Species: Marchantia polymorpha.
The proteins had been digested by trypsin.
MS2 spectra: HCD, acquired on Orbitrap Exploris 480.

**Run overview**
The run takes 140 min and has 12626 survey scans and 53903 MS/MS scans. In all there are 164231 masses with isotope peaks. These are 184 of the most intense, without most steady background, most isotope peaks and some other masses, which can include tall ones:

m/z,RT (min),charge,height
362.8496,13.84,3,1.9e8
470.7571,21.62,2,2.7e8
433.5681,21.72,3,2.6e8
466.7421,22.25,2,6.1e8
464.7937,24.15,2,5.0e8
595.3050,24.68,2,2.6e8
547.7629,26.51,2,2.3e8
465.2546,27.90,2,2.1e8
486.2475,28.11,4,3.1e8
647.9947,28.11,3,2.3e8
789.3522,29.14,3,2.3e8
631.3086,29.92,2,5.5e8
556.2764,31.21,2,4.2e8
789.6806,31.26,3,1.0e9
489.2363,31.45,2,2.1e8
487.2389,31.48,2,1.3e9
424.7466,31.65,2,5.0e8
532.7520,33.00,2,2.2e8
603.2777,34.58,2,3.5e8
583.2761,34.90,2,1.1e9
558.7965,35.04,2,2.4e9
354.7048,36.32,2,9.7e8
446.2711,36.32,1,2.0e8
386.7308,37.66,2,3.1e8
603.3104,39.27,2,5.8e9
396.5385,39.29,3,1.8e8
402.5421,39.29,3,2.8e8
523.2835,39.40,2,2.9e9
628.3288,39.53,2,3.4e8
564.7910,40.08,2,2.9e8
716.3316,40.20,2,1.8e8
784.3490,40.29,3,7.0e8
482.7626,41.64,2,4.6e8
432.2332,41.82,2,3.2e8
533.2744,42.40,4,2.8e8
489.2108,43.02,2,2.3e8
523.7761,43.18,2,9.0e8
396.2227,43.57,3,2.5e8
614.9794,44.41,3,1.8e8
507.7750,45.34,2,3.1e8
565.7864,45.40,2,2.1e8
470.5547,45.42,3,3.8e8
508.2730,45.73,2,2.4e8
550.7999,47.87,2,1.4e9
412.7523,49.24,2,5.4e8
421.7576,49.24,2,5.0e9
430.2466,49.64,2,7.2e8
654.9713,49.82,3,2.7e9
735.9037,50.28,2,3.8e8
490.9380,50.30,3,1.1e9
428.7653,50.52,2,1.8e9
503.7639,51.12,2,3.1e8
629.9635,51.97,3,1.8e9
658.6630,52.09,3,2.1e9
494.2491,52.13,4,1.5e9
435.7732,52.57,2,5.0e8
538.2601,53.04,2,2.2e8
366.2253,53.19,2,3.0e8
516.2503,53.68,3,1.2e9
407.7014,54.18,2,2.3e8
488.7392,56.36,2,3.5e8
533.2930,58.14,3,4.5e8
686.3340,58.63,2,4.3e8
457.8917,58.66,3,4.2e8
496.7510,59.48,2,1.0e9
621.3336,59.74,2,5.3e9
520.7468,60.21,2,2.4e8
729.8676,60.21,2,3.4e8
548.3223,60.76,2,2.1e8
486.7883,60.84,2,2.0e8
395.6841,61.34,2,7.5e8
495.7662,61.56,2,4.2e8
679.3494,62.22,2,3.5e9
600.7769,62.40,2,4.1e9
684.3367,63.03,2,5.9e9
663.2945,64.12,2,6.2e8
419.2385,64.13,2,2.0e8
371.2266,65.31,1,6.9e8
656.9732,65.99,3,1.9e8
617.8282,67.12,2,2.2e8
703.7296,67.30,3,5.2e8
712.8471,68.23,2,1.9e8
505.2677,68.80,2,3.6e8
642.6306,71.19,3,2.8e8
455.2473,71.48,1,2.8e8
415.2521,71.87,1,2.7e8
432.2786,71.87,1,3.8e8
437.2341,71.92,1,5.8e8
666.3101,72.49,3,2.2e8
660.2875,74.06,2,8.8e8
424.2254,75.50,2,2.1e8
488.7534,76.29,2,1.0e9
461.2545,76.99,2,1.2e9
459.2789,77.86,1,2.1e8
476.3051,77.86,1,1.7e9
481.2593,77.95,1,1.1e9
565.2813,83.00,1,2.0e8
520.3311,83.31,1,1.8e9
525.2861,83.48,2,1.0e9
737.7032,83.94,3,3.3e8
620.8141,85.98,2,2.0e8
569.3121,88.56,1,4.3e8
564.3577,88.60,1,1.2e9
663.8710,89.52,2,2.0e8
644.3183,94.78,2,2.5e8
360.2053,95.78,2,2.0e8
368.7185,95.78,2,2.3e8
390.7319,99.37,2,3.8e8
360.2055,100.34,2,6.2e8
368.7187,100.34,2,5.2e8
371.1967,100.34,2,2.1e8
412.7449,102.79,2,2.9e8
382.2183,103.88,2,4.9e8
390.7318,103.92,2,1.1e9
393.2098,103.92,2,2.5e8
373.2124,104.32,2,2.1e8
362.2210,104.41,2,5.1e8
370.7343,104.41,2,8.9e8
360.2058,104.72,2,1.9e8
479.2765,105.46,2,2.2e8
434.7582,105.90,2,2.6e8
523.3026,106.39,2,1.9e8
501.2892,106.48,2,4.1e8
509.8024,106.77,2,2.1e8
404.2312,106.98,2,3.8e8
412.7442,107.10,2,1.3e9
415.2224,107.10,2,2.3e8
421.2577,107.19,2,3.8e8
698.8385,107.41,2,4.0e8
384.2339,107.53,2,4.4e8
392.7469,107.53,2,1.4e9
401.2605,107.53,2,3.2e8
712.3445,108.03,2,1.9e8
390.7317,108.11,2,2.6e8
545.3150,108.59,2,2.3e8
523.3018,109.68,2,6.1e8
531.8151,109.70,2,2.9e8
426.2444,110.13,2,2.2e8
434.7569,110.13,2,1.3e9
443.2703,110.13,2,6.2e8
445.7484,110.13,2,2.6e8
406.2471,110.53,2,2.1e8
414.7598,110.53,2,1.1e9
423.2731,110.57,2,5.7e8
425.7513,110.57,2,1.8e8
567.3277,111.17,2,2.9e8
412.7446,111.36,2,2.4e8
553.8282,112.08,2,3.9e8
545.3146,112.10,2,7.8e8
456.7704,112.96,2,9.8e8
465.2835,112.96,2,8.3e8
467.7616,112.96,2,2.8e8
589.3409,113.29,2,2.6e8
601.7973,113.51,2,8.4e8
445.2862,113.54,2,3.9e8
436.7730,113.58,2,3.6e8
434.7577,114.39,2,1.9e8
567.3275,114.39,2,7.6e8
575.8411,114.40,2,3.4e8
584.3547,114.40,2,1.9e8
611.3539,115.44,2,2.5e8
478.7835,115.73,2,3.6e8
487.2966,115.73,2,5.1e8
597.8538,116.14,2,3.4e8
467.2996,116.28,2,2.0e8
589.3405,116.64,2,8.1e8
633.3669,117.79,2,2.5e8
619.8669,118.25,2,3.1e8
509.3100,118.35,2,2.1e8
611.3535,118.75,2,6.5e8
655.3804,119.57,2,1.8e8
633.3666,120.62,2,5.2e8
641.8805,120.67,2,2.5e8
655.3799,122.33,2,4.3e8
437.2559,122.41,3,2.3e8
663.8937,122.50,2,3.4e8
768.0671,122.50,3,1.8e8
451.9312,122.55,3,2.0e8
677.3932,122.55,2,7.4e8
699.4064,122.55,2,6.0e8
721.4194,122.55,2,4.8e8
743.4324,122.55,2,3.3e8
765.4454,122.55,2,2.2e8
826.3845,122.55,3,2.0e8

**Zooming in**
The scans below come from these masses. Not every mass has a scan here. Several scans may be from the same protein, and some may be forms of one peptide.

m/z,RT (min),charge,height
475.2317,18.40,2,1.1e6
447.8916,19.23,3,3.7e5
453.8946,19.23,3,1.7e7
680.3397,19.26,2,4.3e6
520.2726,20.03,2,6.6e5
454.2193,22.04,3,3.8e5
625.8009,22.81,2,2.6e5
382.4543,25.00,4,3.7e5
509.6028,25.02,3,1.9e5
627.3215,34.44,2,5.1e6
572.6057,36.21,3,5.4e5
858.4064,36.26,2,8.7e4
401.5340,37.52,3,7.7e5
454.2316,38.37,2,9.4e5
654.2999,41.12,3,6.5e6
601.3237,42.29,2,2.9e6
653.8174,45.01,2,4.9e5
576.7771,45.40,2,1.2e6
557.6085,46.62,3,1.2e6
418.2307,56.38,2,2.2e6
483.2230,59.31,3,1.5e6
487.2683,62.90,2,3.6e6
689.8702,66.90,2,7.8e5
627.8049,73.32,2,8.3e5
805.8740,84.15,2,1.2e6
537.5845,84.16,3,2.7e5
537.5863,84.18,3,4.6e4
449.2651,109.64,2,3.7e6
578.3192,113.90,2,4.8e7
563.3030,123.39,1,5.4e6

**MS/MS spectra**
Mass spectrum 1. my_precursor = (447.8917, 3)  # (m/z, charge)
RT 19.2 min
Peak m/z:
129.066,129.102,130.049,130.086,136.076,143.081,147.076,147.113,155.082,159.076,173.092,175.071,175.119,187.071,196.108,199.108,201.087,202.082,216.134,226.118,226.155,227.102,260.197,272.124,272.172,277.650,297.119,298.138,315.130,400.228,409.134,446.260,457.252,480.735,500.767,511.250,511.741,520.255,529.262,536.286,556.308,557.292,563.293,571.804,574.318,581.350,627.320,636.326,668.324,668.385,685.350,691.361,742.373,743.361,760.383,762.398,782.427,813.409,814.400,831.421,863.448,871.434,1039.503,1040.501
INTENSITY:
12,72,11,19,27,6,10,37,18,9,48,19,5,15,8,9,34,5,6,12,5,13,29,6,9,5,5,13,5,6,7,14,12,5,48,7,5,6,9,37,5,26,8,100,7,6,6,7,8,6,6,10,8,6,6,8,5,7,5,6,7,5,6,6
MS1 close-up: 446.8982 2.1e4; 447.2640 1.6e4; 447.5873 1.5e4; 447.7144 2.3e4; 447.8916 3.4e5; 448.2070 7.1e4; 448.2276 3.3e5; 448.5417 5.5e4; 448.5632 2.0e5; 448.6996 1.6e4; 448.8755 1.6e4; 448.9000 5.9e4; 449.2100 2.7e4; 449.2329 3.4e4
Ions assigned:
147.113 → y1 +K
260.197 → y2 +L
446.260 → y4 +GE
574.318 → y5 +Q
760.383 → y7 +GE
831.421 → y8 +A
1039.503 → y10 +PE(-18.01)
520.255 → y10^2
175.071 → b2 +SS
511.250 → b5 +KPE(-18.01)
129.102 → y1-H2O
130.086 → y1-NH3
556.308 → y5-H2O
557.292 → y5-NH3
685.350 → y6-H2O
742.373 → y7-H2O
743.361 → y7-NH3
813.409 → y8-H2O
814.400 → y8-NH3
511.741 → y10-NH3^2
143.081 → b3-H2O^2
147.076 → a2
297.119 → int(GEQ-H2O)
315.130 → int(GEQ)
1040.501 → y10 isotope
Best hit: SSKPE(-18.01)AGEQGELK
Confidence in the match: very weak
Other candidates: SSKPEAGE(-18.01)QGELK, very weak; S(-18.01)SKPEAGEQGELK, very weak; SS(-18.01)KPEAGEQGELK, very weak
Too few site-determining ions to place the modification firmly.
Protein: C2H2-type domain-containing protein (AXG93_93s1050, A0A176WS62)

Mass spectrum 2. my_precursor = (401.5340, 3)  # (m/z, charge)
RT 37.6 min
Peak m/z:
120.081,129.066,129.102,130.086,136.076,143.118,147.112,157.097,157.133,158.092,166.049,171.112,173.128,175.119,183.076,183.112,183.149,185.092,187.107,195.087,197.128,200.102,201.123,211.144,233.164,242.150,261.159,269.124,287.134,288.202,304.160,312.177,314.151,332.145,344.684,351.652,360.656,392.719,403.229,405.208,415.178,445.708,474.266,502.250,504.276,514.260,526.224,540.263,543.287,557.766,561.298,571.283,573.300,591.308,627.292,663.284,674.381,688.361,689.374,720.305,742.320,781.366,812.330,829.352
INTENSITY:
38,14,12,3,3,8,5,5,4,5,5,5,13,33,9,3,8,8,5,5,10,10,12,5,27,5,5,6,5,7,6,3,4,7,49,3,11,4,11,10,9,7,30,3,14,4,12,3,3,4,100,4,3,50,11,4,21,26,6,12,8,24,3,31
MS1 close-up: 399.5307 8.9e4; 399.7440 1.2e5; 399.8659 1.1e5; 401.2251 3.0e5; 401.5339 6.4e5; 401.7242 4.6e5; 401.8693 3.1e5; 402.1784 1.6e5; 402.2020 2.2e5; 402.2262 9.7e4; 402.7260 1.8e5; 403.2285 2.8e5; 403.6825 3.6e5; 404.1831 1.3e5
Ions assigned:
175.119 → y1 +R
312.177 → y2 +H
540.263 → y4 +NN
627.292 → y5 +S
314.151 → y5^2
742.320 → y6 +D
829.352 → y7 +S
415.178 → y7^2
261.159 → b2 +LF
158.092 → y1-NH3
812.330 → y7-NH3
233.164 → a2
120.081 → F immonium
Best hit: LFISDSNNHR
Confidence in the match: very strong
Protein: Thioredoxin domain-containing protein (AXG93_3218s1080, A0A176WJR9)

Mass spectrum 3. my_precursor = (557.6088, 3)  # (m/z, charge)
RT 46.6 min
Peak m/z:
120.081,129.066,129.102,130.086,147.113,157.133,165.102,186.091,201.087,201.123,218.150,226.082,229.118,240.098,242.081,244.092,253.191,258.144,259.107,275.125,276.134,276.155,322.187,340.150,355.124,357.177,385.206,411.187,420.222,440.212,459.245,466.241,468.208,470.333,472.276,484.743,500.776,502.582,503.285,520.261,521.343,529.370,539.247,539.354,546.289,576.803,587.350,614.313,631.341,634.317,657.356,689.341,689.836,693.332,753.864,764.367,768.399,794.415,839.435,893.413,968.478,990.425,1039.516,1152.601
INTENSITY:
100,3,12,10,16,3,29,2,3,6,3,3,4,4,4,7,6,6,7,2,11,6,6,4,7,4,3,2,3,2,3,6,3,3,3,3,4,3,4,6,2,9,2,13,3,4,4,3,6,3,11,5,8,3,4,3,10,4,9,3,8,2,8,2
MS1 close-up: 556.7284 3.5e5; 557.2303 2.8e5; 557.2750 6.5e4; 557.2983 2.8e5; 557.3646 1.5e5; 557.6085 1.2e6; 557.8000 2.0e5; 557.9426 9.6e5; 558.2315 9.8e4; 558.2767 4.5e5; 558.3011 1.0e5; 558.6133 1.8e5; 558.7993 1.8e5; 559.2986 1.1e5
Ions assigned:
147.113 → y1 +K
276.155 → y2 +E
503.285 → y4 +NL
631.341 → y5 +Q
768.399 → y6 +H
839.435 → y7 +A
420.222 → y7^2
968.478 → y8 +E
484.743 → y8^2
1039.516 → y9 +A
520.261 → y9^2
1152.601 → y10 +L
576.803 → y10^2
634.317 → y11^2 +D
276.134 → b2 +FQ
129.102 → y1-H2O
130.086 → y1-NH3
258.144 → y2-H2O
614.313 → y5-NH3
259.107 → b2-NH3
201.087 → int(AE)
201.123 → int(DL-CO)
229.118 → int(DL)
244.092 → int(QD)
357.177 → int(QDL)
385.206 → int(LAEA)
120.081 → F immonium
Best hit: FQQDLAEAHQNLEK
Confidence in the match: very strong
Protein: Protein ARMADILLO REPEAT KINESIN1 (Mp_4g06510, A0AAF6B716)

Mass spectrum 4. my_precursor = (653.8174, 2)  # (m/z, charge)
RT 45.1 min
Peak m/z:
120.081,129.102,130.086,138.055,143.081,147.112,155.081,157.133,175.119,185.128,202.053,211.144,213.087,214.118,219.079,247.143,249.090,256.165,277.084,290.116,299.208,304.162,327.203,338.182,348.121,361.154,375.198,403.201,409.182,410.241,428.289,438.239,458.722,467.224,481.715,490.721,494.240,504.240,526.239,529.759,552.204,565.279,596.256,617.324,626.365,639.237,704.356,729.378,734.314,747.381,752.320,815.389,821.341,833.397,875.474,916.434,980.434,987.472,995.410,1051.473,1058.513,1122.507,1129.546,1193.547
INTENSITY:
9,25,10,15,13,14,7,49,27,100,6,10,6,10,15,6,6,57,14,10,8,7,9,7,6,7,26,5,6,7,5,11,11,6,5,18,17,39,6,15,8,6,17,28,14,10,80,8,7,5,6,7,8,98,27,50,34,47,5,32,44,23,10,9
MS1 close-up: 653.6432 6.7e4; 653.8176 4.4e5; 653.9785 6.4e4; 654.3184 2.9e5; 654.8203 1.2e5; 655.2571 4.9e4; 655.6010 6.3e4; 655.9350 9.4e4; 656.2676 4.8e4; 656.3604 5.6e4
Ions assigned:
175.119 → y1 +R
304.162 → y2 +E
375.198 → y3 +A
504.240 → y4 +E
617.324 → y5 +I
704.356 → y6 +S
833.397 → y7 +E
980.434 → y8 +M(+15.99)
490.721 → y8^2
1051.473 → y9 +A
526.239 → y9^2
1122.507 → y10 +A
1193.547 → y11 +A
185.128 → b2 +LA
256.165 → b3 +A
327.203 → b4 +A
815.389 → y7-H2O
916.434 → y8-CH4SO
458.722 → y8-CH4SO^2
481.715 → y8-H2O^2
987.472 → y9-CH4SO
494.240 → y9-CH4SO^2
1058.513 → y10-CH4SO
1129.546 → y11-CH4SO
410.241 → b5-CH4SO
157.133 → a2
299.208 → a4
143.081 → int(AA)
214.118 → int(AAA)
219.079 → int(AM(+15.99))
249.090 → int(M(+15.99)E-CO)
277.084 → int(M(+15.99)E)
290.116 → int(AAM(+15.99))
348.121 → int(AM(+15.99)E)
361.154 → int(AAAM(+15.99))
Best hit: LAAAM(+15.99)ESIEAER
Confidence in the match: very strong
Protein: Protein ARMADILLO REPEAT KINESIN1 (Mp_4g06510, A0AAF6B716)

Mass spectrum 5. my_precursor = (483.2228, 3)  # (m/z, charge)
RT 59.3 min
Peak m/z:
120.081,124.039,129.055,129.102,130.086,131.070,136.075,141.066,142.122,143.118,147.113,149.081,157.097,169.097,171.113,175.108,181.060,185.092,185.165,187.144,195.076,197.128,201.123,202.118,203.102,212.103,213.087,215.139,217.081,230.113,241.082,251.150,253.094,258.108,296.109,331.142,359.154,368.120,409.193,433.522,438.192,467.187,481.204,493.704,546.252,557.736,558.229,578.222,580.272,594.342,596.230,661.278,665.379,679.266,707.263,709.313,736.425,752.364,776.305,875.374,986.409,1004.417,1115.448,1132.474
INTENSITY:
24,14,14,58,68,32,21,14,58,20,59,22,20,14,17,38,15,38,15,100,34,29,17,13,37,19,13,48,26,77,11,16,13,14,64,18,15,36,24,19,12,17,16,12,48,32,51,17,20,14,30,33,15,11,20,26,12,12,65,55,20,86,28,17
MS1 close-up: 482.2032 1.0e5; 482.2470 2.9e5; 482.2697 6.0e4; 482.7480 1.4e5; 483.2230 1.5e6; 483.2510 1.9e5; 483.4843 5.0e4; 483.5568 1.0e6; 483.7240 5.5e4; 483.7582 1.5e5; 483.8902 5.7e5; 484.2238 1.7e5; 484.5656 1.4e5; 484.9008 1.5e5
Ions assigned:
147.113 → y1 +K
296.109 → y2 +C(+45.99)
409.193 → y3 +I
546.252 → y4 +H
661.278 → y5 +D
331.142 → y5^2
776.305 → y6 +D
875.374 → y7 +V
438.192 → y7^2
1004.417 → y8 +E
1132.474 → y9 +Q
215.139 → b2 +IT
129.102 → y1-H2O
130.086 → y1-NH3
986.409 → y8-H2O
493.704 → y8-H2O^2
1115.448 → y9-NH3
557.736 → y9-H2O^2
558.229 → y9-NH3^2
197.128 → b2-H2O
187.144 → a2
175.108 → int(TT-CO)
185.092 → int(TT-H2O)
202.118 → int(TQ-CO)
203.102 → int(TT)
212.103 → int(TQ-H2O)
230.113 → int(TQ)
251.150 → int(HI)
253.094 → int(DH)
258.108 → int(QE)
359.154 → int(TQE)
368.120 → int(DDH)
467.187 → int(VDDH)
481.204 → int(DDHI)
Best hit: ITTQEVDDHIC(+45.99)K
Confidence in the match: very strong
Protein: Small ribosomal subunit protein uS15 N-terminal domain-containing protein (AXG93_2482s1030, A0A176VEU4)

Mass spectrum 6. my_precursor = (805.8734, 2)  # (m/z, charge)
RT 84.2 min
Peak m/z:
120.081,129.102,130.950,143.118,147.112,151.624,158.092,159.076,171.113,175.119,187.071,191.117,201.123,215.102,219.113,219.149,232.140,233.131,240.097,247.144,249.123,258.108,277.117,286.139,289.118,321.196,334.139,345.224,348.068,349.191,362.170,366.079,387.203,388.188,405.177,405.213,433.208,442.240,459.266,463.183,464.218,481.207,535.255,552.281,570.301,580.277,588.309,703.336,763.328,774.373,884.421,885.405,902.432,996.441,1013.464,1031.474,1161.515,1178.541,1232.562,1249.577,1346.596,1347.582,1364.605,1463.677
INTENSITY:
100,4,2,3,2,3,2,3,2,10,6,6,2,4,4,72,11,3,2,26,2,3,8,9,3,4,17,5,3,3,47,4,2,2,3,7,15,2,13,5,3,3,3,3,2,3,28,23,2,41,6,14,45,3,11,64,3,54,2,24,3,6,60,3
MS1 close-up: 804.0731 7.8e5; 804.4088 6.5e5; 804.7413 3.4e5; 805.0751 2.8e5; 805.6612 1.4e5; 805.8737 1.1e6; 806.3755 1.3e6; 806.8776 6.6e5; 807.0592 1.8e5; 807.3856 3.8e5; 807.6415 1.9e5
Ions assigned:
175.119 → y1 +R
232.140 → y2 +G
345.224 → y3 +L
459.266 → y4 +N
588.309 → y5 +E
703.336 → y6 +D
774.373 → y7 +A
902.432 → y8 +Q
1031.474 → y9 +E
1178.541 → y10 +F
1249.577 → y11 +A
1364.605 → y12 +D
1463.677 → y13 +V
247.144 → b2 +FV
362.170 → b3 +D
433.208 → b4 +A
580.277 → b5 +F
158.092 → y1-NH3
442.240 → y4-NH3
570.301 → y5-H2O
884.421 → y8-H2O
885.405 → y8-NH3
1013.464 → y9-H2O
1161.515 → y10-NH3
1232.562 → y11-NH3
1346.596 → y12-H2O
1347.582 → y12-NH3
219.149 → a2
405.213 → a4
552.281 → a5
143.118 → int(LG-CO)
159.076 → int(DA-CO)
171.113 → int(LG)
187.071 → int(DA)
191.117 → int(AF-CO)
215.102 → int(VD)
219.113 → int(AF)
240.097 → int(EQ-H2O)
249.123 → int(FE-CO)
258.108 → int(EQ)
277.117 → int(FE)
286.139 → int(VDA)
334.139 → int(DAF)
405.177 → int(FEQ)
463.183 → int(DAFE)
120.081 → F immonium
Best hit: FVDAFEQADENLGR
Confidence in the match: very strong
Protein: PH domain-containing protein (AXG93_829s1100, A0A176W255)

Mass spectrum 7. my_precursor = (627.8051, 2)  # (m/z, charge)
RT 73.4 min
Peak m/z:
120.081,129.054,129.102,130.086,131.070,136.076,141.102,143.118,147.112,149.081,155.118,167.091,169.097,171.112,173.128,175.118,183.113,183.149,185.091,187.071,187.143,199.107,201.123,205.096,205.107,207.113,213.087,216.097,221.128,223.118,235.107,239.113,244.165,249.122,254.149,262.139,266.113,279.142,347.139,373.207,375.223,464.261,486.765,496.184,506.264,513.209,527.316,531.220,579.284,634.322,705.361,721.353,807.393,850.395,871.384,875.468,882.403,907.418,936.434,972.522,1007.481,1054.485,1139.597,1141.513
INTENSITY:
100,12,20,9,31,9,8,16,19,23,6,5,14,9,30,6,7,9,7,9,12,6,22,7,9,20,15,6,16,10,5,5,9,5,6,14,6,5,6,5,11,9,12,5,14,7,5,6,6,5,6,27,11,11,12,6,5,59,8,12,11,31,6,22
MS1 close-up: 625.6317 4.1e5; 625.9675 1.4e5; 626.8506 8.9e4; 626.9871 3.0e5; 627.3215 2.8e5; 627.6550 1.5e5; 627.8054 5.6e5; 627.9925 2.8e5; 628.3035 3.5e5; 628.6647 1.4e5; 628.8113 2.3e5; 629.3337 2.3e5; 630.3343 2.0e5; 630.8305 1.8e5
Ions assigned:
147.112 → y1 +K
262.139 → y2 +D
375.223 → y3 +L
506.264 → y4 +M
634.322 → y5 +Q
721.353 → y6 +S
850.395 → y7 +E
907.418 → y8 +G
1054.485 → y9 +F
1141.513 → y10 +S
201.123 → b2 +LS
129.102 → y1-H2O
130.086 → y1-NH3
183.113 → b2-H2O
173.128 → a2
187.071 → int(GE)
205.096 → int(FG)
207.113 → int(SF-CO)
216.097 → int(SQ)
235.107 → int(SF)
347.139 → int(SQM)
120.081 → F immonium
Best hit: LSFGESQMLDK
Confidence in the match: very strong
Protein: V-type proton ATPase subunit (AXG93_2834s1090, A0A176WF55)

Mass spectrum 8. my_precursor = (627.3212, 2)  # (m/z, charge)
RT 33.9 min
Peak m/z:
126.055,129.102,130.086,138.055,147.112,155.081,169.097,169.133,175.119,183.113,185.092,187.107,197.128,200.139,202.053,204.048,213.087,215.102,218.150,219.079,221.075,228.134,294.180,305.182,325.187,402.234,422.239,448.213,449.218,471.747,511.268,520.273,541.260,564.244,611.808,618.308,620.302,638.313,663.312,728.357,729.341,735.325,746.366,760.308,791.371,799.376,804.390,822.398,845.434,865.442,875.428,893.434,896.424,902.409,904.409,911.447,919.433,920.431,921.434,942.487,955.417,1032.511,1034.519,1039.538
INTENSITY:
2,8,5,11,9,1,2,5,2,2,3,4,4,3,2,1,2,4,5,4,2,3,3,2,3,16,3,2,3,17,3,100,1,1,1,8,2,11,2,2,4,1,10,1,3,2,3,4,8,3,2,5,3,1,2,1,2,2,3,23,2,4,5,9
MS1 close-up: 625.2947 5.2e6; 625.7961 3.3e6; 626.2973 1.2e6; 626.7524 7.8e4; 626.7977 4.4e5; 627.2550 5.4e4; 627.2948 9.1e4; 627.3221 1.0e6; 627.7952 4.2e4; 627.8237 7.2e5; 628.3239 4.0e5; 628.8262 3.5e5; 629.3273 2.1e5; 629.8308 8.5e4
Ions assigned:
147.112 → y1 +K
218.150 → y2 +A
305.182 → y3 +S
402.234 → y4 +P
618.308 → y6 +SE
746.366 → y7 +Q
845.434 → y8 +V
942.487 → y9 +P
471.747 → y9^2
1039.538 → y10 +P
520.273 → y10^2
215.102 → b2 +VD
129.102 → y1-H2O
130.086 → y1-NH3
200.139 → y2-H2O
728.357 → y7-H2O
729.341 → y7-NH3
511.268 → y10-H2O^2
187.107 → a2
169.133 → int(PV-CO)
185.092 → int(PS)
197.128 → int(PV)
213.087 → int(DP)
228.134 → int(VQ)
294.180 → int(PPV)
325.187 → int(PVQ)
422.239 → int(PPVQ)
541.260 → int(PVQSE)
638.313 → int(PPVQSE)
Best hit: VDPPVQSEPSAK
Confidence in the match: very strong
Protein: C2H2-type domain-containing protein (AXG93_93s1050, A0A176WS62)

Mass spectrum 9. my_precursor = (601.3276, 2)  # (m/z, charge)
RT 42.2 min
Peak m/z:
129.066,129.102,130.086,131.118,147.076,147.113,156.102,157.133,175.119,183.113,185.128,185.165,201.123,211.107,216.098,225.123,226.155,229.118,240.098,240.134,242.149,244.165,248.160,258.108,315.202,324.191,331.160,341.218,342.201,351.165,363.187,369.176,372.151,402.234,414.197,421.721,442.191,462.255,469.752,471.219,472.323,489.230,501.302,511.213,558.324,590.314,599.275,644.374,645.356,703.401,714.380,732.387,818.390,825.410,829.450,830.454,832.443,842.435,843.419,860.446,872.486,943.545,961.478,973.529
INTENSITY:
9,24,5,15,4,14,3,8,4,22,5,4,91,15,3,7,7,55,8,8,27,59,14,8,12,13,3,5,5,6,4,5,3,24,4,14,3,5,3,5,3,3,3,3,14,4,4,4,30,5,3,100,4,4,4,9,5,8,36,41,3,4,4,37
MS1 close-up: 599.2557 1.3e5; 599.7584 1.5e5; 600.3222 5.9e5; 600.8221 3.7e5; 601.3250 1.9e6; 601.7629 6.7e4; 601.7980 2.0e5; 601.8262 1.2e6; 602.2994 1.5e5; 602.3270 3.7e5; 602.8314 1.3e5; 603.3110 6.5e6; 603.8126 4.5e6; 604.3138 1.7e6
Ions assigned:
147.113 → y1 +K
244.165 → y2 +P
315.202 → y3 +A
402.234 → y4 +S
501.302 → y5 +V
558.324 → y6 +G
645.356 → y7 +S
732.387 → y8 +S
860.446 → y9 +Q
973.529 → y10 +L
229.118 → b2 +EV
342.201 → b3 +L
129.102 → y1-H2O
130.086 → y1-NH3
226.155 → y2-H2O
714.380 → y8-H2O
842.435 → y9-H2O
843.419 → y9-NH3
421.721 → y9-H2O^2
211.107 → b2-H2O
324.191 → b3-H2O
201.123 → a2
216.098 → int(QS)
242.149 → int(LQ)
331.160 → int(SSGV)
341.218 → int(VLQ)
Best hit: EVLQSSGVSAPK
Confidence in the match: strong
Protein: PH domain-containing protein (AXG93_829s1100, A0A176W255)

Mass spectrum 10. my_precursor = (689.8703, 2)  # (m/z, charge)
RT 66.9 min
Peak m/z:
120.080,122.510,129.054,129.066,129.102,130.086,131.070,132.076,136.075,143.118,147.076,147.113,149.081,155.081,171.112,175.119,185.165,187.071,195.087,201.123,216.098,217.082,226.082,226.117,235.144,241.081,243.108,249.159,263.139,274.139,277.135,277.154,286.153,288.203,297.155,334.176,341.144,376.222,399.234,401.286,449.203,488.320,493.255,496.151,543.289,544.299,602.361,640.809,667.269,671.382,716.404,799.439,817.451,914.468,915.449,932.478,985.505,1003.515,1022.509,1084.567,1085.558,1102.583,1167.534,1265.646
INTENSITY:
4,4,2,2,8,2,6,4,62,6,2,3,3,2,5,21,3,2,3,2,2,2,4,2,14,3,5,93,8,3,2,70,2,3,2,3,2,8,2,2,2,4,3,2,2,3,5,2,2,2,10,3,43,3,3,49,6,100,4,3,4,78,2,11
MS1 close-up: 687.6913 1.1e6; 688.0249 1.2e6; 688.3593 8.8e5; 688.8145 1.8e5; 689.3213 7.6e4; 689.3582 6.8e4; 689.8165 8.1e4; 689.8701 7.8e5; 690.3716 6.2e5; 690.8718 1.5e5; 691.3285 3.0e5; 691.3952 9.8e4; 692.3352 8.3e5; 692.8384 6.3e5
Ions assigned:
175.119 → y1 +R
288.203 → y2 +I
401.286 → y3 +L
488.320 → y4 +S
602.361 → y5 +N
716.404 → y6 +N
817.451 → y7 +T
932.478 → y8 +D
1003.515 → y9 +A
1102.583 → y10 +V
1265.646 → y11 +Y
277.154 → b2 +IY
376.222 → b3 +V
799.439 → y7-H2O
914.468 → y8-H2O
915.449 → y8-NH3
985.505 → y9-H2O
493.255 → y9-H2O^2
1084.567 → y10-H2O
1085.558 → y10-NH3
249.159 → a2
143.118 → int(VA-CO)
171.112 → int(VA)
187.071 → int(AD)
201.123 → int(SL)
216.098 → int(TN)
217.082 → int(DT)
235.144 → int(YV-CO)
263.139 → int(YV)
334.176 → int(YVA)
449.203 → int(YVAD)
136.075 → Y immonium
Best hit: IYVADTNNSLIR
Confidence in the match: very strong
Protein: Thioredoxin domain-containing protein (AXG93_3218s1080, A0A176WJR9)

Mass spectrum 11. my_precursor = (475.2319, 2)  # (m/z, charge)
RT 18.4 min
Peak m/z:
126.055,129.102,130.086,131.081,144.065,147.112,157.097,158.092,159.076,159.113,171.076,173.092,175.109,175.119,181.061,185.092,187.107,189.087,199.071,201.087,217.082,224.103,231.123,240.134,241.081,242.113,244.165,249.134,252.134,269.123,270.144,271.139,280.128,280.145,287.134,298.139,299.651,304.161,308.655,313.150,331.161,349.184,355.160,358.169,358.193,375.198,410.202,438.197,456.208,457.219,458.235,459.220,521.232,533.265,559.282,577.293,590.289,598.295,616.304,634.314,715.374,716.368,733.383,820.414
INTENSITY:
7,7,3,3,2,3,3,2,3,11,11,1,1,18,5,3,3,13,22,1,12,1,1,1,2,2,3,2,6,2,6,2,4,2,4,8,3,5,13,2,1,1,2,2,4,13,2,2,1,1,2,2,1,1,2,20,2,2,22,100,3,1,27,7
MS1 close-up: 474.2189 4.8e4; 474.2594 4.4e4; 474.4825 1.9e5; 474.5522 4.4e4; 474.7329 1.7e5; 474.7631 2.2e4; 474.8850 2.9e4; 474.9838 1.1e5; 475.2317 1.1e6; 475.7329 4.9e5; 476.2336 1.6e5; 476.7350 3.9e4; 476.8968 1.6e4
Ions assigned:
175.119 → y1 +R
304.161 → y2 +E
375.198 → y3 +A
577.293 → y5 +TT
634.314 → y6 +G
733.383 → y7 +V
820.414 → y8 +S
217.082 → b2 +ES
158.092 → y1-NH3
287.134 → y2-NH3
358.169 → y3-NH3
458.235 → y4-H2O
459.220 → y4-NH3
559.282 → y5-H2O
280.145 → y5-H2O^2
616.304 → y6-H2O
308.655 → y6-H2O^2
715.374 → y7-H2O
358.193 → y7-H2O^2
199.071 → b2-H2O
298.139 → b3-H2O
355.160 → b4-H2O
456.208 → b5-H2O
189.087 → a2
129.102 → int(VG-CO)
131.081 → int(GT-CO)
157.097 → int(VG)
159.076 → int(GT)
159.113 → int(SV-CO)
173.092 → int(TA)
187.107 → int(SV)
201.087 → int(AE)
331.161 → int(GTTA)
Best hit: ESVGTTAER
Confidence in the match: very strong
Protein: C2H2-type domain-containing protein (AXG93_93s1050, A0A176WS62)

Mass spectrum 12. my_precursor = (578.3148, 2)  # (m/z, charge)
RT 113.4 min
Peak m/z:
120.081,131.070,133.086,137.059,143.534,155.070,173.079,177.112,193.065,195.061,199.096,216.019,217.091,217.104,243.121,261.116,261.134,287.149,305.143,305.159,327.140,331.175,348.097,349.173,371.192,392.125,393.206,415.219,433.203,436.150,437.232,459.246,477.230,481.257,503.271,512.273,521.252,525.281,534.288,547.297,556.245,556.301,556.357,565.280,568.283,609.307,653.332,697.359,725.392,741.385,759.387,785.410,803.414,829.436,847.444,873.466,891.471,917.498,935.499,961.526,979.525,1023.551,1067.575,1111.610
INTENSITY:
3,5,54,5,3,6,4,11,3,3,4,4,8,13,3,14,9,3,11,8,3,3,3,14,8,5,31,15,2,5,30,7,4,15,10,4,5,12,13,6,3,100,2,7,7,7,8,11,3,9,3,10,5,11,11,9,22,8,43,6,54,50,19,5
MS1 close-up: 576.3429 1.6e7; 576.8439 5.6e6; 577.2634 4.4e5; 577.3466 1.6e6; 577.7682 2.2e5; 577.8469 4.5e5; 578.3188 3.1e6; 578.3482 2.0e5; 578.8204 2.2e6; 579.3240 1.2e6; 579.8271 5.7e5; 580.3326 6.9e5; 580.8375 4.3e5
Ions assigned: -
Best hit: unidentified

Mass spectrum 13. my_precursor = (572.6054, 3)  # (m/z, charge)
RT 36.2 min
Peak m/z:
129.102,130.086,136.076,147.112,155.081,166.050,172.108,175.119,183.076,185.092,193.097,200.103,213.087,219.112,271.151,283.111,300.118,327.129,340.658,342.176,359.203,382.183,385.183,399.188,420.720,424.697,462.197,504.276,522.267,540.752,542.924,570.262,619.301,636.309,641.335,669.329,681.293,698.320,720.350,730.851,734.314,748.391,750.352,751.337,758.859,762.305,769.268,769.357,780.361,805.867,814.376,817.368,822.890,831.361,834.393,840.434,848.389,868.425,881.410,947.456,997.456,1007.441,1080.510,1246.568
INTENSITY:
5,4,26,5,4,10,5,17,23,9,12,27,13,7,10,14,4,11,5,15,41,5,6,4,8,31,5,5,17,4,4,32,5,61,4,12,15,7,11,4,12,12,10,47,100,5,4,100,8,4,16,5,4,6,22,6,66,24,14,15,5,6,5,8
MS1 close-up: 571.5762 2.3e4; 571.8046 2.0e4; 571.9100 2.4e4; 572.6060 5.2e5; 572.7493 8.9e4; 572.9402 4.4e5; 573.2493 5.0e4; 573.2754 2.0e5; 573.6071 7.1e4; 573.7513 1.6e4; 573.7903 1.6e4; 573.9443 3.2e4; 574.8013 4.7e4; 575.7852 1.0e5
Ions assigned:
175.119 → y1 +R
359.203 → y3 +PS
522.267 → y4 +Y
636.309 → y5 +N
751.337 → y6 +D
848.389 → y7 +P
424.697 → y7^2
947.456 → y8 +V
1246.568 → y11 +PSD
758.859 → y14^2 +GGR
822.890 → y15^2 +Q
200.103 → b2 +AQ
769.357 → b8
385.183 → b8^2
868.425 → b9 +V
1080.510 → b11 +PD
540.752 → b11^2
342.176 → y3-NH3
734.314 → y6-NH3
831.361 → y7-NH3
750.352 → y14-NH3^2
814.376 → y15-NH3^2
183.076 → b2-NH3
172.108 → a2
840.434 → a9
185.092 → int(PS)
213.087 → int(PD)
271.151 → int(GGR)
300.118 → int(PSD)
327.129 → int(PDN)
399.188 → int(PSDV)
462.197 → int(NYPS)
136.076 → Y immonium
Best hit: AQGGRPSDVPDNYPSR
Confidence in the match: very strong
Protein: PH domain-containing protein (AXG93_829s1100, A0A176W255)

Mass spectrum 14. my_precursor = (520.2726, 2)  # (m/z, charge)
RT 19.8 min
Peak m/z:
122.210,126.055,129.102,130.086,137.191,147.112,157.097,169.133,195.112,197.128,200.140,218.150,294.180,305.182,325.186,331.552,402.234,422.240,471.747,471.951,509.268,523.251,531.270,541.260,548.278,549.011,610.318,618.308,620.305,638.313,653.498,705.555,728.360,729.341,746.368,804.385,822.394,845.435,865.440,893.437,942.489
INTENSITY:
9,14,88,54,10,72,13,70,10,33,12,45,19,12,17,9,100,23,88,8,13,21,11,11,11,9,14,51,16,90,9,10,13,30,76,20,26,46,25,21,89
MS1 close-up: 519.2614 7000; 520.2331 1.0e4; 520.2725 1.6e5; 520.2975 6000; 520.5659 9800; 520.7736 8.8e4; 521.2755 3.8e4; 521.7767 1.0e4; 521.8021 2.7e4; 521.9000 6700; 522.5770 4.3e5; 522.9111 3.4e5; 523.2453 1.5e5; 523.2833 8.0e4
Relative to scan 8, the neutral mass is about 214.10 Da lighter. The peaks in common include that scan's y2, y3, y4, y6, y7, y8, y9 and y9^2.
Ions assigned:
147.112 → y1 +K
218.150 → y2 +A
305.182 → y3 +S
402.234 → y4 +P
531.270 → y5 +E
618.308 → y6 +S
746.368 → y7 +Q
845.435 → y8 +V
942.489 → y9 +P
471.747 → y9^2
195.112 → b2 +PP
294.180 → b3 +V
422.240 → b4 +Q
509.268 → b5 +S
638.313 → b6 +E
822.394 → b8 +PS
893.437 → b9 +A
129.102 → y1-H2O
130.086 → y1-NH3
200.140 → y2-H2O
728.360 → y7-H2O
729.341 → y7-NH3
620.305 → b6-H2O
804.385 → b8-H2O
610.318 → a6
865.440 → a9
169.133 → int(PV-CO)
197.128 → int(PV)
325.186 → int(PVQ)
541.260 → int(PVQSE)
Best hit: PPVQSEPSAK
Confidence in the match: very strong
Protein: C2H2-type domain-containing protein (AXG93_93s1050, A0A176WS62)

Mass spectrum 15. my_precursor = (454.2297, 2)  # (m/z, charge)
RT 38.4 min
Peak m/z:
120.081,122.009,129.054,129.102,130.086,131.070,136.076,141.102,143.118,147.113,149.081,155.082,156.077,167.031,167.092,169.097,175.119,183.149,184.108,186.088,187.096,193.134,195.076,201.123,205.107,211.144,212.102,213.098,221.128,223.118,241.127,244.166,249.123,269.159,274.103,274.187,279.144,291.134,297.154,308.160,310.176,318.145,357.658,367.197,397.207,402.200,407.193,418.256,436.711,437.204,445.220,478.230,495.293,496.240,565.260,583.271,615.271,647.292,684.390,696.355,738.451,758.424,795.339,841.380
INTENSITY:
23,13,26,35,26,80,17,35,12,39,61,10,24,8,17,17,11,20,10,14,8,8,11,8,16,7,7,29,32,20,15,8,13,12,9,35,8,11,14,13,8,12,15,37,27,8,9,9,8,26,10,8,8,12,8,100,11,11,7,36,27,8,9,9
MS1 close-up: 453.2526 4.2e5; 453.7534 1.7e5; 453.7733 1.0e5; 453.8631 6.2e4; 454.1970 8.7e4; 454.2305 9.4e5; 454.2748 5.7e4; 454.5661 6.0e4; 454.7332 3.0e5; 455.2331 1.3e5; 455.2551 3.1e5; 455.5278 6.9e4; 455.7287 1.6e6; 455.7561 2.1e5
Ions assigned:
147.113 → y1 +K
310.176 → y2 +Y
367.197 → y3 +G
496.240 → y4 +E
583.271 → y5 +S
696.355 → y6 +L
397.207 → y7^2 +P
212.102 → b2 +NP
129.102 → y1-H2O
130.086 → y1-NH3
478.230 → y4-H2O
565.260 → y5-H2O
195.076 → b2-NH3
308.160 → b3-NH3
184.108 → a2
445.220 → prec-H2O^2
274.103 → int(SEG)
136.076 → Y immonium
Best hit: NPLSEGYK
Confidence in the match: very strong
Protein: RING-type E3 ubiquitin transferase (AXG93_2752s1940, A0A176VTN7)

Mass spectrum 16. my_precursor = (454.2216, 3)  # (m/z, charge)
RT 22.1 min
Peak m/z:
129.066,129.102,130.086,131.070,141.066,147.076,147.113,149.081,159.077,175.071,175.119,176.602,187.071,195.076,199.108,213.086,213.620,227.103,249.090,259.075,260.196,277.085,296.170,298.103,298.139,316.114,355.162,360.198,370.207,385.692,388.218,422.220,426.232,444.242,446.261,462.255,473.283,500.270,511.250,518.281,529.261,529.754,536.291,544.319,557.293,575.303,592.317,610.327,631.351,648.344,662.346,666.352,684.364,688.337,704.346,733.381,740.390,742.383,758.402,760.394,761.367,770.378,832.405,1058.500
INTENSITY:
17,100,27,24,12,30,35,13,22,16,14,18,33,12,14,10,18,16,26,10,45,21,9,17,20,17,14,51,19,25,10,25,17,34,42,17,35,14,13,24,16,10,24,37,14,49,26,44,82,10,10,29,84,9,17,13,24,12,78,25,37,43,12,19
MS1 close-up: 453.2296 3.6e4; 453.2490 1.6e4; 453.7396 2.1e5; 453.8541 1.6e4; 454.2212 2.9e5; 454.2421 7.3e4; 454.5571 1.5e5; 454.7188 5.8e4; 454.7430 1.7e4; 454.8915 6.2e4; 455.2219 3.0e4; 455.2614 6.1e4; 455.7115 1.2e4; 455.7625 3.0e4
Ions assigned:
147.113 → y1 +K
260.196 → y2 +L
446.261 → y4 +GE
575.303 → y5 +Q(+0.98)
704.346 → y6 +E
761.367 → y7 +G
832.405 → y8 +A
1058.500 → y10 +PE
529.754 → y10^2
175.071 → b2 +SS
529.261 → b5 +KPE
129.102 → y1-H2O
130.086 → y1-NH3
557.293 → y5-H2O
511.250 → b5-H2O
147.076 → a2
298.103 → int(GEQ(+0.98)-H2O)
298.139 → int(PEA)
316.114 → int(GEQ(+0.98))
355.162 → int(PEAG)
426.232 → int(KPEA)
Best hit: SSKPEAGEQ(+0.98)GELK
Confidence in the match: very strong
Protein: C2H2-type domain-containing protein (AXG93_93s1050, A0A176WS62)

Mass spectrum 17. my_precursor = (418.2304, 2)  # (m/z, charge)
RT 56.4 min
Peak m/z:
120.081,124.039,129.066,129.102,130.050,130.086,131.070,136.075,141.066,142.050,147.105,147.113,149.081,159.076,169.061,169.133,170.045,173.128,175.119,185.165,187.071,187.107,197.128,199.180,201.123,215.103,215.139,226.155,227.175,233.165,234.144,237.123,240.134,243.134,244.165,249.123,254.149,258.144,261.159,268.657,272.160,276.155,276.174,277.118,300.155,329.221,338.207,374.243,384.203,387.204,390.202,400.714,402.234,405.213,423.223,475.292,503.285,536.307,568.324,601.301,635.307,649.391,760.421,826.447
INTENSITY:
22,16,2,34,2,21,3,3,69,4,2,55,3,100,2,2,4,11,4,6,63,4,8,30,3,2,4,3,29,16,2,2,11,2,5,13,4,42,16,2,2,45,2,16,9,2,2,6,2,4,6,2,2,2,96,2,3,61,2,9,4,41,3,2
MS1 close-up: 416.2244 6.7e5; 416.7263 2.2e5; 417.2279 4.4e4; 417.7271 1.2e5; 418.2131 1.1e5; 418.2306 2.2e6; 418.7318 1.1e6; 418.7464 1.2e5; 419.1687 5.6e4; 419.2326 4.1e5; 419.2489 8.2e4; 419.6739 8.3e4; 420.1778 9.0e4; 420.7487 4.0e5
Ions assigned:
147.113 → y1 +K
276.155 → y2 +E
423.223 → y3 +F
536.307 → y4 +I
268.657 → y4^2
649.391 → y5 +I
187.071 → b2 +GE
300.155 → b3 +I
129.102 → y1-H2O
130.086 → y1-NH3
258.144 → y2-H2O
405.213 → y3-H2O
760.421 → y6-H2O
169.061 → b2-H2O
159.076 → a2
272.160 → a3
199.180 → int(II-CO)
215.139 → int(EI-CO)
227.175 → int(II)
233.165 → int(IF-CO)
243.134 → int(EI)
249.123 → int(FE-CO)
261.159 → int(IF)
277.118 → int(FE)
374.243 → int(IIF)
390.202 → int(IFE)
503.285 → int(EIIF)
120.081 → F immonium
Best hit: GEIIFEK
Confidence in the match: moderate
Protein: 50S ribosomal protein L31 (AXG93_167s1390, A0A176WNA1), if the peptide is right

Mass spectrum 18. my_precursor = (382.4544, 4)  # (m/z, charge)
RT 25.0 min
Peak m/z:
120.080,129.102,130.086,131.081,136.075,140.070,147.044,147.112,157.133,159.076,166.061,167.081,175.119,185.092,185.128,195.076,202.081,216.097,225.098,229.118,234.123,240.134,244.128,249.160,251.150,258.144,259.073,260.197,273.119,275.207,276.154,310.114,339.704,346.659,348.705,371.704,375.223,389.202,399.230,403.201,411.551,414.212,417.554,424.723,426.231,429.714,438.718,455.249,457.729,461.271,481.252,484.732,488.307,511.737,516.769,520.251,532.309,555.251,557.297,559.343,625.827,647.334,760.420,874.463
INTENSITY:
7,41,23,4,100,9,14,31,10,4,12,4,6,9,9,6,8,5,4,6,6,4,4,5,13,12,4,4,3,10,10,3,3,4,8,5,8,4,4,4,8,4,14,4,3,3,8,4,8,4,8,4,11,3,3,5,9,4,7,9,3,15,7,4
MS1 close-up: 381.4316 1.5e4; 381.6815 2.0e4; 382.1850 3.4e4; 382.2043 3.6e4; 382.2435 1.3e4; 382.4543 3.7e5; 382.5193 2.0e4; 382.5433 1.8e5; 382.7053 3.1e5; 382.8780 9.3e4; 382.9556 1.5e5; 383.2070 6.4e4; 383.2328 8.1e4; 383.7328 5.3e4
Ions assigned:
147.112 → y1 +K
276.154 → y2 +E
375.223 → y3 +V
488.307 → y4 +I
559.343 → y5 +A
348.705 → y6^2 +H
399.230 → y7^2 +T
557.297 → y10^2 +SQT
625.827 → y11^2 +H
417.554 → y11^3
455.249 → y12^3 +I
414.212 → b3 +YIH
484.732 → b8^2
520.251 → b9^2 +A
129.102 → y1-H2O
130.086 → y1-NH3
258.144 → y2-H2O
511.737 → b9-NH3^2
249.160 → a2
157.133 → int(AI-CO)
185.128 → int(AI)
216.097 → int(SQ)
225.098 → int(HS)
229.118 → int(VE)
251.150 → int(IH)
136.075 → Y immonium
Best hit: YIHSQTTHAIVEK
Confidence in the match: very strong
Protein: RING-type E3 ubiquitin transferase (AXG93_2752s1940, A0A176VTN7)

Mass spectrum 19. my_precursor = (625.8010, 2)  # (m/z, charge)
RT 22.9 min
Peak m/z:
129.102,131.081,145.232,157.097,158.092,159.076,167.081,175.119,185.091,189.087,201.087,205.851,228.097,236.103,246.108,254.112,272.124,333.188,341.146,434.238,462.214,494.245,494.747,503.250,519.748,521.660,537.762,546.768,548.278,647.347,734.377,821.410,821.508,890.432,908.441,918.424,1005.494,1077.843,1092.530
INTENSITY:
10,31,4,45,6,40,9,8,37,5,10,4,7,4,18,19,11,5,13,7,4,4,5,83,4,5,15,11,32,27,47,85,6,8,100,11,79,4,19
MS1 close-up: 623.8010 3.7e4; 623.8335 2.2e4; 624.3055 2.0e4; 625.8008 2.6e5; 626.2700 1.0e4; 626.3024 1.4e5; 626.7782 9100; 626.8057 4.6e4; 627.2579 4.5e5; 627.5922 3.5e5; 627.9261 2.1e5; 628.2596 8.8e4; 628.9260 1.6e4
Ions assigned:
175.119 → y1 +R
333.188 → y3 +GT
434.238 → y4 +T
548.278 → y5 +N
647.347 → y6 +V
734.377 → y7 +S
821.410 → y8 +S
908.441 → y9 +S
1005.494 → y10 +P
503.250 → y10^2
1092.530 → y11 +S
546.768 → y11^2
159.076 → b2 +SA
246.108 → b3 +S
158.092 → y1-NH3
890.432 → y9-H2O
494.245 → y10-H2O^2
537.762 → y11-H2O^2
228.097 → b3-H2O
131.081 → a2
157.097 → int(SP-CO)
167.081 → int(SP-H2O)
185.091 → int(SP)
254.112 → int(SPS-H2O)
272.124 → int(SPS)
494.747 → y10-H2O^2 isotope
Best hit: SASPSSSVNTGTR
Confidence in the match: very strong
Protein: Protein ARMADILLO REPEAT KINESIN1 (Mp_4g06510, A0AAF6B716)

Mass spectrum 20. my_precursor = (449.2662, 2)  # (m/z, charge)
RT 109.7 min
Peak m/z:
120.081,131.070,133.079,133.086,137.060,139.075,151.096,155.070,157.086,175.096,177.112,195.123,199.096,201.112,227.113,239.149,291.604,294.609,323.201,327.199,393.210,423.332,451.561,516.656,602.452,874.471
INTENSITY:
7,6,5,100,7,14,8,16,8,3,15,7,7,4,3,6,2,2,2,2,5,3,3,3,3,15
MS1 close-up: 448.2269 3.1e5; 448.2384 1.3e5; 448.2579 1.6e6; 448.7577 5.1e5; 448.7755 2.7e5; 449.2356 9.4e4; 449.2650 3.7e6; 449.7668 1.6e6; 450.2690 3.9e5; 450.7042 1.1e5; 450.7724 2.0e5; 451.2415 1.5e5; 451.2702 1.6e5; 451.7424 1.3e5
Ions assigned: -
Best hit: no reliable match

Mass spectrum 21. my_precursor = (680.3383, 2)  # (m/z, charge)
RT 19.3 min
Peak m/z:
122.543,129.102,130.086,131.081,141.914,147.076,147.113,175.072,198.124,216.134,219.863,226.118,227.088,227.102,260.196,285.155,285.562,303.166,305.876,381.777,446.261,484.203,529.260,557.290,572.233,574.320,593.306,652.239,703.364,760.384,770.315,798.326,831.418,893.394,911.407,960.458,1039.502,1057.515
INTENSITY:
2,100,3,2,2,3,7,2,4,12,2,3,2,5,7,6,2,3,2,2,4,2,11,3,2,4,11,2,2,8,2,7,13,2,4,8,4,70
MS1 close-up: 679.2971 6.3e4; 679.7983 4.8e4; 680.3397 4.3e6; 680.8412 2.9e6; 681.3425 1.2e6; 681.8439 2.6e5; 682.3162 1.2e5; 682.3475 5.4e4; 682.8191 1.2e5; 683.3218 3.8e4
Against scan 16, the neutral mass is about 0.98 Da lighter. The peaks in common include that scan's b2, b5, y1, y2 and y4. Moved by the same mass: that scan's y5 to 574.320, y6 to 703.364, y7 to 760.384, y8 to 831.418, y10 to 1057.515.
Ions assigned:
147.113 → y1 +K
260.196 → y2 +L
446.261 → y4 +GE
574.320 → y5 +Q
703.364 → y6 +E
760.384 → y7 +G
831.418 → y8 +A
960.458 → y9 +E
1057.515 → y10 +P
593.306 → y11^2 +K
175.072 → b2 +SS
303.166 → b3 +K
529.260 → b5 +PE
129.102 → y1-H2O
130.086 → y1-NH3
557.290 → y5-NH3
1039.502 → y10-H2O
285.155 → b3-H2O
147.076 → a2
198.124 → int(SK-H2O)
216.134 → int(SK)
227.102 → int(PE)
484.203 → int(PEAGE)
Best hit: SSKPEAGEQGELK
Confidence in the match: very strong
Protein: C2H2-type domain-containing protein (AXG93_93s1050, A0A176WS62)

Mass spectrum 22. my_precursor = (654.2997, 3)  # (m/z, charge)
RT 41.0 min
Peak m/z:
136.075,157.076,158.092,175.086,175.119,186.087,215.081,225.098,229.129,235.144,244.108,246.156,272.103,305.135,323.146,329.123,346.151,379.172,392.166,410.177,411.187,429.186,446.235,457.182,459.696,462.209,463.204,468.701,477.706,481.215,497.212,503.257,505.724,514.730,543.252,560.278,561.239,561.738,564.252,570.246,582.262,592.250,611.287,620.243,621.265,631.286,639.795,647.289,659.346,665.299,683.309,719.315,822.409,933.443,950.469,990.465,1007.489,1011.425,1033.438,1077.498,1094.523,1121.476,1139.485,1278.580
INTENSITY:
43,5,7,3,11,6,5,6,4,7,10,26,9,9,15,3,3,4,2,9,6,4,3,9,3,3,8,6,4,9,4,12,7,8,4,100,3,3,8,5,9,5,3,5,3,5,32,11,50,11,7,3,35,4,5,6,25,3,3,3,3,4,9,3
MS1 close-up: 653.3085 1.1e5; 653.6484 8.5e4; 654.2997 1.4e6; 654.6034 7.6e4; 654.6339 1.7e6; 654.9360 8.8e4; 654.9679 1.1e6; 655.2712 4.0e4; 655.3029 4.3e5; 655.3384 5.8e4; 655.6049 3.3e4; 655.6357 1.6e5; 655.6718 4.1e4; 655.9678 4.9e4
Ions assigned: -
Best hit: none found

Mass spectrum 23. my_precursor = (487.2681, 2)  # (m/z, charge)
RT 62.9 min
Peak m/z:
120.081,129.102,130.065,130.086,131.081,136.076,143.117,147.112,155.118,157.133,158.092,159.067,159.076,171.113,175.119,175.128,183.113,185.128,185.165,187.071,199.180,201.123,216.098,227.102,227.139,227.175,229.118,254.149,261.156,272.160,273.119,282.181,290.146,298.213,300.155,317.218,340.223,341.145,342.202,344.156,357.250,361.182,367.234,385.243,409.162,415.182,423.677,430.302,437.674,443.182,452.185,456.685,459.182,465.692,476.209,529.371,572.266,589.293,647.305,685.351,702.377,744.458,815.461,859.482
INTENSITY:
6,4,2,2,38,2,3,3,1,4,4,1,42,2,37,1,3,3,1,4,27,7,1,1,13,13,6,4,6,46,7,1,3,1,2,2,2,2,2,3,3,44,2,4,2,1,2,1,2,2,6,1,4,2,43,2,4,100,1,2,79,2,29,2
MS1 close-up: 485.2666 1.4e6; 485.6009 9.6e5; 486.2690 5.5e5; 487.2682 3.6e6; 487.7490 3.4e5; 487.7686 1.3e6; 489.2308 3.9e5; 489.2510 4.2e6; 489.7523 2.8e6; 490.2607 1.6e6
Ions assigned:
175.119 → y1 +R
290.146 → y2 +D
361.182 → y3 +A
476.209 → y4 +D
589.293 → y5 +L
702.377 → y6 +L
815.461 → y7 +L
159.076 → b2 +SA
272.160 → b3 +L
385.243 → b4 +L
158.092 → y1-NH3
273.119 → y2-NH3
344.156 → y3-NH3
459.182 → y4-NH3
572.266 → y5-NH3
685.351 → y6-NH3
254.149 → b3-H2O
367.234 → b4-H2O
131.081 → a2
357.250 → a4
157.133 → int(AL-CO)
185.128 → int(AL)
187.071 → int(DA)
199.180 → int(LL-CO)
201.123 → int(LD-CO)
227.175 → int(LL)
229.118 → int(LD)
298.213 → int(ALL)
300.155 → int(LDA)
342.202 → int(LLD)
415.182 → int(LDAD)
Best hit: SALLLDADR
Confidence in the match: very strong
Protein: 50S ribosomal protein L31 (AXG93_167s1390, A0A176WNA1)

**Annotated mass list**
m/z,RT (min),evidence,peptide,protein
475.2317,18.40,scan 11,ESVGTTAER,C2H2-type domain-containing protein (A0A176WS62)
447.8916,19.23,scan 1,SSKPE(-18.01)AGEQGELK (site uncertain),C2H2-type domain-containing protein (A0A176WS62)
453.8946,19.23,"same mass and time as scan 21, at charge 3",SSKPEAGEQGELK,C2H2-type domain-containing protein (A0A176WS62)
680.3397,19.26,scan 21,SSKPEAGEQGELK,C2H2-type domain-containing protein (A0A176WS62)
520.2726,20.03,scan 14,PPVQSEPSAK,C2H2-type domain-containing protein (A0A176WS62)
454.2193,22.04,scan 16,SSKPEAGEQ(+0.98)GELK,C2H2-type domain-containing protein (A0A176WS62)
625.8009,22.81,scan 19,SASPSSSVNTGTR,Protein ARMADILLO REPEAT KINESIN1 (A0AAF6B716)
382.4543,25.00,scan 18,YIHSQTTHAIVEK,RING-type E3 ubiquitin transferase (A0A176VTN7)
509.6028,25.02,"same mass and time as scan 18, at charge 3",YIHSQTTHAIVEK,RING-type E3 ubiquitin transferase (A0A176VTN7)
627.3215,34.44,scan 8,VDPPVQSEPSAK,C2H2-type domain-containing protein (A0A176WS62)
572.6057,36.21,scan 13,AQGGRPSDVPDNYPSR,PH domain-containing protein (A0A176W255)
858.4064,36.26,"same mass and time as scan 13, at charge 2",AQGGRPSDVPDNYPSR,PH domain-containing protein (A0A176W255)
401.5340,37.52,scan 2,LFISDSNNHR,Thioredoxin domain-containing protein (A0A176WJR9)
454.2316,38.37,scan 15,NPLSEGYK,RING-type E3 ubiquitin transferase (A0A176VTN7)
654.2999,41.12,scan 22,unknown,-
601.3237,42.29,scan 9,EVLQSSGVSAPK,PH domain-containing protein (A0A176W255)
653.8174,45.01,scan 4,LAAAM(+15.99)ESIEAER,Protein ARMADILLO REPEAT KINESIN1 (A0AAF6B716)
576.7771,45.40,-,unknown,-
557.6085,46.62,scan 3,FQQDLAEAHQNLEK,Protein ARMADILLO REPEAT KINESIN1 (A0AAF6B716)
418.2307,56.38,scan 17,GEIIFEK (uncertain),"50S ribosomal protein L31 (A0A176WNA1), if the peptide is right"
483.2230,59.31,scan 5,ITTQEVDDHIC(+45.99)K,Small ribosomal subunit protein uS15 N-terminal domain-containing protein (A0A176VEU4)
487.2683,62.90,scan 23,SALLLDADR,50S ribosomal protein L31 (A0A176WNA1)
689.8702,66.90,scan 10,IYVADTNNSLIR,Thioredoxin domain-containing protein (A0A176WJR9)
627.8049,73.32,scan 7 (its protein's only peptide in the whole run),LSFGESQMLDK,V-type proton ATPase subunit (A0A176WF55) (rests on one peptide)
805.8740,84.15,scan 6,FVDAFEQADENLGR,PH domain-containing protein (A0A176W255)
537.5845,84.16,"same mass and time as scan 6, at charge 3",FVDAFEQADENLGR,PH domain-containing protein (A0A176W255)
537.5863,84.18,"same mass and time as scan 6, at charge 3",FVDAFEQADENLGR,PH domain-containing protein (A0A176W255)
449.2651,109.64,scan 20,unknown,-
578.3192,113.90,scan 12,"probably an ethoxylated polymer, one of a series with steps of C2H4O",-
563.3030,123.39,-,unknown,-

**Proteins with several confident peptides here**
- Scans 1, 8, 11, 14, 16 and 21: 4 peptides of C2H2-type domain-containing protein (AXG93_93s1050, A0A176WS62). These scans cover residues 1224-1257 of its 1338 residues.
- Scans 2 and 10: 2 peptides of Thioredoxin domain-containing protein (AXG93_3218s1080, A0A176WJR9). These scans cover residues 634-643 and 924-935 of its 1108 residues.
- Scans 3, 4 and 19: 3 peptides of Protein ARMADILLO REPEAT KINESIN1 (Mp_4g06510, A0AAF6B716). These scans cover residues 52-64, 489-500 and 503-516 of its 1003 residues.
- Scans 6, 9 and 13: 3 peptides of PH domain-containing protein (AXG93_829s1100, A0A176W255). These scans cover residues 6-17, 49-62 and 180-195 of its 602 residues.
- Scans 15 and 18: 2 peptides of RING-type E3 ubiquitin transferase (AXG93_2752s1940, A0A176VTN7). These scans cover residues 258-278 of its 457 residues.